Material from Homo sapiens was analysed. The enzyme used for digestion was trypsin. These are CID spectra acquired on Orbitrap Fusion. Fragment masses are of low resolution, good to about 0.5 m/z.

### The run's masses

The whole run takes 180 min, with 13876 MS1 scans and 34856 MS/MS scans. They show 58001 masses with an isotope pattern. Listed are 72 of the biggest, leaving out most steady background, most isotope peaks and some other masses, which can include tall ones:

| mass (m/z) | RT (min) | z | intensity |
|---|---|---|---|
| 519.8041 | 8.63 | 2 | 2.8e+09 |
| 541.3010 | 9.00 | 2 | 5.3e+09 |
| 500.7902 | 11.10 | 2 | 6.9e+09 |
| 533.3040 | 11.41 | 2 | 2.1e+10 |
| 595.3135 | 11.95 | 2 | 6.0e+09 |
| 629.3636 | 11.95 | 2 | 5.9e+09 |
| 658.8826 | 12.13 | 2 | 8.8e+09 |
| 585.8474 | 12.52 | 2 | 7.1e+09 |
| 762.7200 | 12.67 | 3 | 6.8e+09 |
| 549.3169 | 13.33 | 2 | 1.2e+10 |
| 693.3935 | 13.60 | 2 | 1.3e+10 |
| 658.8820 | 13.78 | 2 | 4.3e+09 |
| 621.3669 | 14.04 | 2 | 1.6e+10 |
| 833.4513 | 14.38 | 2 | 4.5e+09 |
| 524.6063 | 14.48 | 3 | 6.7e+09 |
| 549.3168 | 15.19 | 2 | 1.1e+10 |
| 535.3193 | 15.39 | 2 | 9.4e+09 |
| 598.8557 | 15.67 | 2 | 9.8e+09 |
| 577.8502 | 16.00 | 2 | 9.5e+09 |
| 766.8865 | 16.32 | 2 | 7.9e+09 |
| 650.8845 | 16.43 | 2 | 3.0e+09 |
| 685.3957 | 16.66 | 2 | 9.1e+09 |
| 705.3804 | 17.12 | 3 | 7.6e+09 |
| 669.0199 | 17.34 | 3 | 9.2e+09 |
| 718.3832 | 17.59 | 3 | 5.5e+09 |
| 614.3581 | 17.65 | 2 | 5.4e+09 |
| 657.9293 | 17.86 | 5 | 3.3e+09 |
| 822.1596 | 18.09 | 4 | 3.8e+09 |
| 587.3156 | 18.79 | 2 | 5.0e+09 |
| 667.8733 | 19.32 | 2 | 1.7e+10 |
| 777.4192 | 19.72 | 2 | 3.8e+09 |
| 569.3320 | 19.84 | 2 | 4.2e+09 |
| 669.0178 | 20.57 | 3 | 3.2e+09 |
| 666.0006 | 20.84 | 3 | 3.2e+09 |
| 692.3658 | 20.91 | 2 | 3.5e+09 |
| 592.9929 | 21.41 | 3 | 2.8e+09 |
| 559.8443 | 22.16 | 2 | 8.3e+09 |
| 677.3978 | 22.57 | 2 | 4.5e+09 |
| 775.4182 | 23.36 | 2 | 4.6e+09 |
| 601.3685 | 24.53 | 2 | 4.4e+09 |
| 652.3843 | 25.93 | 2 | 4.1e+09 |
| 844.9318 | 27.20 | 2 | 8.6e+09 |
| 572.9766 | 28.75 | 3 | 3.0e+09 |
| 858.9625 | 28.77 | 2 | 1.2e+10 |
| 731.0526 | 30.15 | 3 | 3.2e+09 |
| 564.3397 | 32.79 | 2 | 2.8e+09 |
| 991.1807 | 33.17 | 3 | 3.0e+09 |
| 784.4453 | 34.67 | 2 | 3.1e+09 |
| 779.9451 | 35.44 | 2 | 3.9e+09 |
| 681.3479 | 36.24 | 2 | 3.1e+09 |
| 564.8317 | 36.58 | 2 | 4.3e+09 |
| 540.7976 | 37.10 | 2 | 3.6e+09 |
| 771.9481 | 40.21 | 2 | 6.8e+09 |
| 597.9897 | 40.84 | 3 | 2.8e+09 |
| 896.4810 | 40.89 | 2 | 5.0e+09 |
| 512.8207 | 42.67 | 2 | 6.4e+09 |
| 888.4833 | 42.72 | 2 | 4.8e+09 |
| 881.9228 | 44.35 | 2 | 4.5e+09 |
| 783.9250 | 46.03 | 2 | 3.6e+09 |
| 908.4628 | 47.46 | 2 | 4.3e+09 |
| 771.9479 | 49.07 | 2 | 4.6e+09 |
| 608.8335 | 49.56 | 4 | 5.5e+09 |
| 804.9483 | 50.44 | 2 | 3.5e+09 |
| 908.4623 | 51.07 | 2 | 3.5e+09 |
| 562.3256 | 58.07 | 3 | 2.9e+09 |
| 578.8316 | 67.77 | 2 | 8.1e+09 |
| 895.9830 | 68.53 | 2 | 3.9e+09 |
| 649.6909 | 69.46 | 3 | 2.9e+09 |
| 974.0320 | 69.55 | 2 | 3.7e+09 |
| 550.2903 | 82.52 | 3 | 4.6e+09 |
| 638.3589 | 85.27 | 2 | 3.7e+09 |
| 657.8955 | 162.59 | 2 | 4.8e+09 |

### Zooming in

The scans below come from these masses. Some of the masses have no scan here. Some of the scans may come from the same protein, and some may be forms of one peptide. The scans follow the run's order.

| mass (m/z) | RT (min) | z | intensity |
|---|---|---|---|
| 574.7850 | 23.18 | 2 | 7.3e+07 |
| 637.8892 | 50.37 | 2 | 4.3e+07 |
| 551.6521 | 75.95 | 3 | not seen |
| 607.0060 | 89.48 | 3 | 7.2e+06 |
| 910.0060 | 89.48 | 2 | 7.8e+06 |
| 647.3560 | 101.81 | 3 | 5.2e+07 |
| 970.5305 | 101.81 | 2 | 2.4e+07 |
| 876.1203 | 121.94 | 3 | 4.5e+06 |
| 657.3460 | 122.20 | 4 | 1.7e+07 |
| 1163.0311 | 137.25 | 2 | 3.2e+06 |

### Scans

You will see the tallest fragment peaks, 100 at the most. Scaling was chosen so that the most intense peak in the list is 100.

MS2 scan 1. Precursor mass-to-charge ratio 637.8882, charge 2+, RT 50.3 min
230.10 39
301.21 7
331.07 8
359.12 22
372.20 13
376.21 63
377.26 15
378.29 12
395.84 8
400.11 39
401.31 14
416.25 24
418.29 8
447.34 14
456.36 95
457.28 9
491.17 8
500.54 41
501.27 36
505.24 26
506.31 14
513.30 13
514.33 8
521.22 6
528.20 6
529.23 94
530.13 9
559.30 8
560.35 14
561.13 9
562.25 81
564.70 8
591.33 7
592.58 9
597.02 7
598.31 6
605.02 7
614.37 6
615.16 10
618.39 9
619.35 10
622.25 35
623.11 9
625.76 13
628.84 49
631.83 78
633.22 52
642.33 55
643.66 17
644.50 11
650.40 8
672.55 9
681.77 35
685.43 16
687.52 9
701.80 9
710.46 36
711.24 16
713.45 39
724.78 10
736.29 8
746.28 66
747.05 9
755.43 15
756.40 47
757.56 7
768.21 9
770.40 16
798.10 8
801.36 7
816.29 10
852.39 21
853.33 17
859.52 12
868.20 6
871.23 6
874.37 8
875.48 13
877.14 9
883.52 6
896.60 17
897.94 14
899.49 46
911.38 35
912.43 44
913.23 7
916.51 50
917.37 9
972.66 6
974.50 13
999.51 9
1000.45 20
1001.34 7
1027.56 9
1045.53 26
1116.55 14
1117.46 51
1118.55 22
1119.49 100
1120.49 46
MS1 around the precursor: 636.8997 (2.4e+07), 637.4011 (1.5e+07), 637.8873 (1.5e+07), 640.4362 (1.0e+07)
Assignment: [+229.1629]-EGLIAGEK[+229.1629]
Reliability: almost certain, 99%
Runners-up: none
Matched peaks:
- b3, 529.23
- y3, 562.25
- y5, 746.28
- y1, 376.21
- b4, 642.33
- y4, 633.22
- y7, 916.51
- precursor-H2O++, 628.84
- b7, 899.49
- b5, 713.45
- a3, 501.27
- y2, 505.24
- b2, 416.25
- b1, 359.12
- b6, 770.40
- y1 isotope, 377.26
- y6, 859.52
- y7 isotope, 917.37
- b3 isotope, 530.13
- a1, 331.07
- a4, 614.37

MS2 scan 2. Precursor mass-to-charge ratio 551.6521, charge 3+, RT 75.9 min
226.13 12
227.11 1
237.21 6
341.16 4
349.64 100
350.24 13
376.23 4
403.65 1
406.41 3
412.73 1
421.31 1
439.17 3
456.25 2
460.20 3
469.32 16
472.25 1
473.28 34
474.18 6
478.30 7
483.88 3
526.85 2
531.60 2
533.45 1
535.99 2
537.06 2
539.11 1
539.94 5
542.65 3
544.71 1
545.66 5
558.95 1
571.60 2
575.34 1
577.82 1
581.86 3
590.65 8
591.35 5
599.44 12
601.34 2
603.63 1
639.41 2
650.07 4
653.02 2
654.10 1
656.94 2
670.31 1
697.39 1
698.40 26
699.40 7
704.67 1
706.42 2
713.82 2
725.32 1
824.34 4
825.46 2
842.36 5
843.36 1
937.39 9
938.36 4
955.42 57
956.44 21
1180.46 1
Assignment: QLITPDSSLPQPK[+229.1629]
Reliability: almost certain, 99%
Runners-up: none
Matched peaks:
- y4++, 349.64
- b9, 955.42
- y2, 473.28
- y4, 698.40
- b9 isotope, 956.44
- b9-H2O++, 469.32
- y9++, 599.44
- b9-H2O, 937.39
- b11++ or y9-H2O++, 590.65
- y4 isotope, 699.40
- b9++, 478.30
- y2 isotope, 474.18
- y2++, 237.21
- b8, 842.36
- precursor-H2O+++, 545.66
- b9-H2O isotope, 938.36
- b8-H2O, 824.34
- y10++, 650.07
- y1, 376.23
- b11-H2O++, 581.86
- y5++, 406.41
- b4-NH3, 439.17
- b8-H2O isotope, 825.46
- b8 isotope, 843.36

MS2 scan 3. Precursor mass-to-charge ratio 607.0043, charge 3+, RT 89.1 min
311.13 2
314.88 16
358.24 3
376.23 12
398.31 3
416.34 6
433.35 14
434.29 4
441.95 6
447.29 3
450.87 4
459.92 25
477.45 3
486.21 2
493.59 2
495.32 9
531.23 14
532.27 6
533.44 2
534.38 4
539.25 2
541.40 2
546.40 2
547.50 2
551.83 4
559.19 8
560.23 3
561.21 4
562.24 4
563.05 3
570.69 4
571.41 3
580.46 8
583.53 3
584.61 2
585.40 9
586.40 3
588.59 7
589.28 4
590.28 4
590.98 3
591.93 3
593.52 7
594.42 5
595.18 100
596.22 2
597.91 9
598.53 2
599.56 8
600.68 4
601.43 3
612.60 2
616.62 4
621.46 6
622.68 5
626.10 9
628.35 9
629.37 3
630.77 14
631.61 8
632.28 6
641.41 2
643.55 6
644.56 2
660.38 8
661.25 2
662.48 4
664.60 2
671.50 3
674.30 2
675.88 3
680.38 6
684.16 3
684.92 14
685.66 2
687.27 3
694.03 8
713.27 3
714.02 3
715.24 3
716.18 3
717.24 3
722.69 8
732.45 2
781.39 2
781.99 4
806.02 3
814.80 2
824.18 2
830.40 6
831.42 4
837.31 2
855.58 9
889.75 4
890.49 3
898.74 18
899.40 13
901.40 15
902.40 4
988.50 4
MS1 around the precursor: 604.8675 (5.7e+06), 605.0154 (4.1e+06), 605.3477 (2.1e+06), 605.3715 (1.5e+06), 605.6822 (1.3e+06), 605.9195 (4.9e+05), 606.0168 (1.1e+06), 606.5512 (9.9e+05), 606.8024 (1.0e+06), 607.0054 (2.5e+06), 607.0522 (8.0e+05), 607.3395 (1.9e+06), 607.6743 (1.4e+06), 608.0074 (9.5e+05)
Assignment: TADTAVTGLASPLSTGK[+229.1629]
Reliability: almost certain, 99%
Runners-up: none
Matched peaks:
- y7++ or b5, 459.92
- b10, 901.40
- y2, 433.35
- y11++, 630.77
- a6, 531.23
- b15-H2O++, 684.92
- y1, 376.23
- y10++, 580.46
- b16++, 722.69
- b7, 660.38
- b6, 559.19
- b9, 830.40
- b11, 988.50
- y2 isotope, 434.29
- b10 isotope, 902.40
- b6 isotope, 560.23
- b7 isotope, 661.25

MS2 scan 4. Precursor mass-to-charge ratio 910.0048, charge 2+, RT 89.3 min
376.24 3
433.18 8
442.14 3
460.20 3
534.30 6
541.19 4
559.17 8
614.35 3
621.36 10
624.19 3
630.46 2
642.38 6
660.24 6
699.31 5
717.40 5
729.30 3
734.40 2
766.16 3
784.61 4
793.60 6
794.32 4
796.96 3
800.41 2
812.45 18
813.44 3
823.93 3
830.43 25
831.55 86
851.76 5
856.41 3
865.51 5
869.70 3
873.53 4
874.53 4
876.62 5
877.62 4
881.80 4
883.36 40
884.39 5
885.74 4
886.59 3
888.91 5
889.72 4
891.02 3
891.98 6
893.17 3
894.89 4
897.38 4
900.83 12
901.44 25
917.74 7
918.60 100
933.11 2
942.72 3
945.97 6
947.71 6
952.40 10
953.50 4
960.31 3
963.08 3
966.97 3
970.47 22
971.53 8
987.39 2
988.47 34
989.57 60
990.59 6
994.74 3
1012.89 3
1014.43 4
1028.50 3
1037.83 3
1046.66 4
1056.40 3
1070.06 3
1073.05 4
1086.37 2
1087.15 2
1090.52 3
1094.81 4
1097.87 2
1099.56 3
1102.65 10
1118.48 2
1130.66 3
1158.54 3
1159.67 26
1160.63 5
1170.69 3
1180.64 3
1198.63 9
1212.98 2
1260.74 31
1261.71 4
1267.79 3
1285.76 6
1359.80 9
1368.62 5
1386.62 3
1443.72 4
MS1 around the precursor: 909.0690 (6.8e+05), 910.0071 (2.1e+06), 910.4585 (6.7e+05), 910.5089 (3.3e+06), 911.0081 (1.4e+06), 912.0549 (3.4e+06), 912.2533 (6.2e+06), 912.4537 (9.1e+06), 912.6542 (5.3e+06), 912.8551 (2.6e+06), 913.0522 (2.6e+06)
Same neutral mass as scan 3, in a different charge state and at about the same time. The peaks in common include that scan's b6, b7, b9, b11, y1 and y2.
Assignment: TADTAVTGLASPLSTGK[+229.1629]
Reliability: almost certain, 99%
Runners-up: none
Matched peaks:
- y7, 918.60
- y6, 831.55
- y8, 989.57
- b10-H2O, 883.36
- b11, 988.47
- y11, 1260.74
- y10, 1159.67
- b9, 830.43
- b11-H2O, 970.47
- b9-H2O, 812.45
- precursor-H2O++, 900.83
- y9, 1102.65
- y4, 621.36
- b13, 1198.63
- y12, 1359.80
- y2, 433.18
- b6, 559.17
- b7, 660.24
- b14, 1285.76
- y3, 534.30
- b7-H2O, 642.38
- y8 isotope, 990.59
- b8-H2O, 699.31
- b10-H2O isotope, 884.39
- y10 isotope, 1160.63
- b15-H2O, 1368.62
- y11 isotope, 1261.71
- b16, 1443.72
- b6-H2O, 541.19
- b15, 1386.62
- b5, 460.20
- b5-H2O, 442.14
- b13-H2O, 1180.64
- y1, 376.24
- y5, 734.40

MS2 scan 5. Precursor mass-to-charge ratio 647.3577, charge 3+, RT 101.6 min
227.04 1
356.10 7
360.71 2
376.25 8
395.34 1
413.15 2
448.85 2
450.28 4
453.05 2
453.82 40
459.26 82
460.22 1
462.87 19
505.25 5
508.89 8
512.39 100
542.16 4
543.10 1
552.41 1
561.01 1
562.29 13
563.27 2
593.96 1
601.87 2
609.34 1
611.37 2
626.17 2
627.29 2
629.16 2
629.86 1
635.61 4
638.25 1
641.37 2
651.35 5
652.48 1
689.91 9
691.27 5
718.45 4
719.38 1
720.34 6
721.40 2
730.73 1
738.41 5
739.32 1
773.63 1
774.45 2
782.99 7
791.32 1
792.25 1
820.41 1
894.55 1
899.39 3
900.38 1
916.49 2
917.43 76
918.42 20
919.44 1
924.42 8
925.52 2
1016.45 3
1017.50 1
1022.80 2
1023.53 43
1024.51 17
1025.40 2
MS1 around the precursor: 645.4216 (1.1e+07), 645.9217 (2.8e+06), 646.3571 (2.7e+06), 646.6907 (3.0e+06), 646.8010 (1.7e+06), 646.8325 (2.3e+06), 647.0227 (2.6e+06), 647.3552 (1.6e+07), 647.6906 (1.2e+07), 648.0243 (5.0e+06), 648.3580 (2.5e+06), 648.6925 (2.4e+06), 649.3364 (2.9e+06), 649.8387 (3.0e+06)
Assignment: [+229.1629]-GPPAVSWVPEEGEK[+229.1629]
Reliability: almost certain, 99%
Runners-up: none
Matched peaks:
- b8++, 512.39
- y6++, 459.26
- y6, 917.43
- b8, 1023.53
- b7-H2O++, 453.82
- y6 isotope, 918.42
- b7++, 462.87
- b8 isotope, 1024.51
- y3, 562.29
- b11++, 689.91
- y7++, 508.89
- y1, 376.25
- b7, 924.42
- b13++, 782.99
- b6-H2O, 720.34
- b6, 738.41
- b5, 651.35
- y2, 505.25
- y4, 691.27
- b12++, 718.45
- y6-H2O, 899.39
- y7, 1016.45
- b7 isotope, 925.52
- y8++, 601.87
- b6-H2O isotope, 721.40
- y3 isotope, 563.27
- y7 isotope, 1017.50
- y6-H2O isotope, 900.38
- b5 isotope, 652.48
- b6 isotope, 739.32

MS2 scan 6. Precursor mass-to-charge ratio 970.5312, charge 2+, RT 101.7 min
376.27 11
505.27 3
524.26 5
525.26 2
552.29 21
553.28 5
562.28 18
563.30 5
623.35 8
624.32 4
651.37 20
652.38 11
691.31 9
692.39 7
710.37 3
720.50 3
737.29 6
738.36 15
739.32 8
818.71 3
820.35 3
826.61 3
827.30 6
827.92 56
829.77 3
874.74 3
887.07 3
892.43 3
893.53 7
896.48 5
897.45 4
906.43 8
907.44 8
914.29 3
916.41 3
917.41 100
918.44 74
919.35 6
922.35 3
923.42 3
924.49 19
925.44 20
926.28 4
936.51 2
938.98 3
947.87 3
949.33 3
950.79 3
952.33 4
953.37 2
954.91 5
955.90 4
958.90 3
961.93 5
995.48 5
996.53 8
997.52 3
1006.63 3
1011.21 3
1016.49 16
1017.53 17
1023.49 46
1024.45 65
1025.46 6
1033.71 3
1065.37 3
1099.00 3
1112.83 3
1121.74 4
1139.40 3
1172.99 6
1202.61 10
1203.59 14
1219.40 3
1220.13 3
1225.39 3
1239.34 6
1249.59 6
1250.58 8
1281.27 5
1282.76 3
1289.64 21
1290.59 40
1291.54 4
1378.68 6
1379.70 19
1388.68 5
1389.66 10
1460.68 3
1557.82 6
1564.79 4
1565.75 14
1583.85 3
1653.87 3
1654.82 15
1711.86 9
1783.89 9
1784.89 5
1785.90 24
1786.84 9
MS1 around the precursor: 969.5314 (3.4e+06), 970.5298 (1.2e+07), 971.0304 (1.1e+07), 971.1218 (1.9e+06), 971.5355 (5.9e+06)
The same neutral mass as scan 5, at another charge and at about the same time. The peaks in common include scan 5's b7, b8, y1, y2, y3, y4, y6 and y7.
Assignment: [+229.1629]-GPPAVSWVPEEGEK[+229.1629]
Reliability: almost certain, 99%
Runners-up: none
Matched peaks:
- y6, 917.41
- y6 isotope, 918.44
- y13++, 827.92
- b8, 1023.49
- y9, 1289.64
- b4, 552.29
- b5, 651.37
- b7, 924.49
- y3, 562.28
- y7, 1016.49
- b6, 738.36
- y1, 376.27
- b5 isotope, 652.38
- y8, 1202.61
- y4, 691.31
- b7-H2O, 906.43
- b6 isotope, 739.32
- a5, 623.35
- b11, 1378.68
- b10, 1249.59
- y10, 1388.68
- y3 isotope, 563.30
- b4 isotope, 553.28
- a7, 896.48
- a4, 524.26
- b13, 1564.79
- y5, 820.35
- a6, 710.37
- b6-H2O, 720.50
- y2, 505.27
- y13, 1653.87

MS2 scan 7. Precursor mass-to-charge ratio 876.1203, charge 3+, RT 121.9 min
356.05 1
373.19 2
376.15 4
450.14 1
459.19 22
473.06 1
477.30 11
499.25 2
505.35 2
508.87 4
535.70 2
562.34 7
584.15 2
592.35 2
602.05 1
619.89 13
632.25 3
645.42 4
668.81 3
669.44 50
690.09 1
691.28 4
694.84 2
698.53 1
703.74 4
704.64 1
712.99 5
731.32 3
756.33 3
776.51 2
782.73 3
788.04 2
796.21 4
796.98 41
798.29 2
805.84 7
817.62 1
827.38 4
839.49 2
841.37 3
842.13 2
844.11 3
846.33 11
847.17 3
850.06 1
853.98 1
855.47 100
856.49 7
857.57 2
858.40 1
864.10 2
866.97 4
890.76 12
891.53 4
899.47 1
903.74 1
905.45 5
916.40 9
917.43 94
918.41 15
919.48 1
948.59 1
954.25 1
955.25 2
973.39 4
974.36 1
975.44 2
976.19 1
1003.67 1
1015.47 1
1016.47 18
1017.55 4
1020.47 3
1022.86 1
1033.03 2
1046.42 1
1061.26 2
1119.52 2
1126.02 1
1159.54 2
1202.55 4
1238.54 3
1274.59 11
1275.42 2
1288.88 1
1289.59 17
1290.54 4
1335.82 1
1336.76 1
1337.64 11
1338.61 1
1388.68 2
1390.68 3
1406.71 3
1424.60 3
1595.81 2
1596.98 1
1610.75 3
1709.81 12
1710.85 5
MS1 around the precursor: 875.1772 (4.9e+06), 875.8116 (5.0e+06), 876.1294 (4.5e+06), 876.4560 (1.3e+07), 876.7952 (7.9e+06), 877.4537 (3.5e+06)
Relative to scan 5, the neutral mass is about 686.29 Da heavier. Shared peaks include scan 5's y1, y2, y3, y4, y6, y6++, y7 and y7++. Moved by the same mass, divided by the ion's charge: scan 5's b5 to 1337.64 (b11 here), b6 to 1424.60 (b12 here), b7 to 1610.75 (b13 here), b7++ to 805.84 (b13++ here), b8 to 1709.81 (b14 here).
Assignment: [+229.1629]-VAVQEC[+57.0215]GPPAVSWVPEEGEK[+229.1629]
Reliability: almost certain, 99%
Runners-up: none
Matched peaks:
- b14++, 855.47
- y6, 917.43
- b11++, 669.44
- b13-H2O++, 796.98
- y6++, 459.19
- y7, 1016.47
- y9, 1289.59
- y6 isotope, 918.41
- b10++, 619.89
- b14, 1709.81
- b11, 1337.64
- b14-H2O++, 846.33
- b6, 916.40
- y3, 562.34
- b13++, 805.84
- b12++, 712.99
- b7, 973.39
- y1, 376.15
- y13++, 827.38
- y9 isotope, 1290.54
- y9++, 645.42
- y7++, 508.87
- y4, 691.28
- y7 isotope, 1017.55
- y8, 1202.55
- b13, 1610.75
- b12, 1424.60
- b10, 1238.54
- b12-H2O, 1406.71
- b5, 756.33
- y2, 505.35
- y10, 1388.68
- b7 isotope, 974.36
- b11 isotope, 1338.61

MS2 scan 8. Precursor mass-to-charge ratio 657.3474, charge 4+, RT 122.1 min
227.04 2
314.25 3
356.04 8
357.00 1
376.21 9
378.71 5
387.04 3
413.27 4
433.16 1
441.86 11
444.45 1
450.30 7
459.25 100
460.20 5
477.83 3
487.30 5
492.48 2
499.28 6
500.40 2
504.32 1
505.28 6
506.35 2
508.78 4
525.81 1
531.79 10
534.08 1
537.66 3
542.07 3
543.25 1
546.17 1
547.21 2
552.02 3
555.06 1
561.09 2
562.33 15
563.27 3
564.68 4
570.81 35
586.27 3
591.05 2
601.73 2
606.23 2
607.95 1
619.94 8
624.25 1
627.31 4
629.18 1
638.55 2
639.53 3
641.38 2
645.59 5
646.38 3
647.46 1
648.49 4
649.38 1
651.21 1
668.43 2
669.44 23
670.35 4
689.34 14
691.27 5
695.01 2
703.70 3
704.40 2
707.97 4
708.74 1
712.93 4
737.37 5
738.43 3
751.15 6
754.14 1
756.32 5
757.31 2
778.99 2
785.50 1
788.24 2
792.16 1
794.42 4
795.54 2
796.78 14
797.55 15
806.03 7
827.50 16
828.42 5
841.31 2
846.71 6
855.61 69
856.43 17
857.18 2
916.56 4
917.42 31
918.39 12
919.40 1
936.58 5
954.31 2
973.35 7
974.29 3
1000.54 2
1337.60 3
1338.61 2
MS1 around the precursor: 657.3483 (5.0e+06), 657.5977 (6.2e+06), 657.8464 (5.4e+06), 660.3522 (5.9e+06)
Same neutral mass as scan 7, at another charge and at about the same time. Recurring here: that scan's y1, y2, y3, y4, y6, y6++, y7++ and y13++.
Assignment: [+229.1629]-VAVQEC[+57.0215]GPPAVSWVPEEGEK[+229.1629]
Reliability: almost certain, 99%
Runners-up: none
Matched peaks:
- y6++, 459.25
- b14++, 855.61
- y6, 917.42
- b11++, 669.44
- y13++, 827.50
- y3, 562.33
- b13-H2O++, 796.78
- y6 isotope, 918.39
- y1, 376.21
- b10++, 619.94
- b13++, 806.03
- b7, 973.35
- y2, 505.28
- b3, 499.28
- b5, 756.32
- y4, 691.27
- y7++, 508.78
- b12++, 712.93
- b4, 627.31
- b6, 916.56
- b7 isotope, 974.29
- b11, 1337.60
- y3 isotope, 563.27
- y12++, 778.99
- y10++, 695.01
- b11 isotope, 1338.61
- y8++, 601.73
- b5 isotope, 757.31
- b3 isotope, 500.40
- y2 isotope, 506.35

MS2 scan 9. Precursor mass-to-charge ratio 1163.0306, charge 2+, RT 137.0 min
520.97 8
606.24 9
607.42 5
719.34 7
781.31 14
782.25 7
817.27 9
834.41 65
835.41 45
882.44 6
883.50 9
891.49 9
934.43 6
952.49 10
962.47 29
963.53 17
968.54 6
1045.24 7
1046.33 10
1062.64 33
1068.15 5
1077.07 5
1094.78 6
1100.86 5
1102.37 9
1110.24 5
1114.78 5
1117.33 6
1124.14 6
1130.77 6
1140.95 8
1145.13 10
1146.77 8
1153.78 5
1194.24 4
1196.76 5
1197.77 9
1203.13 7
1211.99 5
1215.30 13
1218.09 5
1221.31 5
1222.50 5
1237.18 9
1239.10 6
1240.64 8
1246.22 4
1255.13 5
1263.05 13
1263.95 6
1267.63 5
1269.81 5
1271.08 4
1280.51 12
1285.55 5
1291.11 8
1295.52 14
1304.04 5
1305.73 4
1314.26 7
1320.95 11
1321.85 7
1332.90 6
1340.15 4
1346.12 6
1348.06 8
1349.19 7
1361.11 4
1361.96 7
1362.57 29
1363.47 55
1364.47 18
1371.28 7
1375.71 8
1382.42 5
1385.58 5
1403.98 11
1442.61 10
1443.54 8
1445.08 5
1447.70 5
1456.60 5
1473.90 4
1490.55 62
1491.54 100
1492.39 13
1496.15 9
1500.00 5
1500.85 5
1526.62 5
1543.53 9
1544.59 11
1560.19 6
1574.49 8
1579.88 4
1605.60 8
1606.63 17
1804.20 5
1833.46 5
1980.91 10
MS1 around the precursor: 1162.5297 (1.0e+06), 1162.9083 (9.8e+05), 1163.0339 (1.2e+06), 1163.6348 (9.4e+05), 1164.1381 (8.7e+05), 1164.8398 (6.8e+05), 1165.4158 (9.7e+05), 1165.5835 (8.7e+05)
Assignment: [+229.1629]-DFNLDGAPYGYTPFC[+57.0215]DSR at M+1
Reliability: highly likely, 90%
Runners-up: none
Matched peaks:
- b5, 834.41
- y13, 1490.55
- b5 isotope, 835.41
- y11, 1362.57
- b7, 962.47
- b7 isotope, 963.53
- y6, 781.31
- b11, 1442.61
- b5-NH3, 817.27
- y9, 1102.37
- b6, 891.49
- b3, 606.24
- y14, 1605.60
- b11 isotope, 1443.54
- b4, 719.34
- y6 isotope, 782.25
- a7, 934.43
- y7, 882.44
- b9, 1222.50
- b12-NH3, 1526.62

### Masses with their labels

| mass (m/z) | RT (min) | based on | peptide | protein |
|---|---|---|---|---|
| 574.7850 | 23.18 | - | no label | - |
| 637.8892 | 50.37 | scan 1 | [+229.1629]-EGLIAGEK[+229.1629] | SLC6A12 |
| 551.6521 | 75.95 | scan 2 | QLITPDSSLPQPK[+229.1629] | SLC6A12 |
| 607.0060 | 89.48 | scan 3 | TADTAVTGLASPLSTGK[+229.1629] | COL15A1 |
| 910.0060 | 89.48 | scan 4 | TADTAVTGLASPLSTGK[+229.1629] | COL15A1 |
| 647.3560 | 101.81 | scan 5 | [+229.1629]-GPPAVSWVPEEGEK[+229.1629] | SLC6A12 |
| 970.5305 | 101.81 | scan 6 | [+229.1629]-GPPAVSWVPEEGEK[+229.1629] | SLC6A12 |
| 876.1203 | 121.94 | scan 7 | [+229.1629]-VAVQEC[+57.0215]GPPAVSWVPEEGEK[+229.1629] | SLC6A12 |
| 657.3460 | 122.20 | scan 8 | [+229.1629]-VAVQEC[+57.0215]GPPAVSWVPEEGEK[+229.1629] | SLC6A12 |
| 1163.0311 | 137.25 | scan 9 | [+229.1629]-DFNLDGAPYGYTPFC[+57.0215]DSR at M+1 | UGGT1 |

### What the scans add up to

- Scans 1, 2, 5, 6, 7 and 8: 4 peptides of Sodium- and chloride-dependent betaine transporter (SLC6A12, P48065). These scans cover residues 5-24, 571-583 and 603-610 of its 614 residues.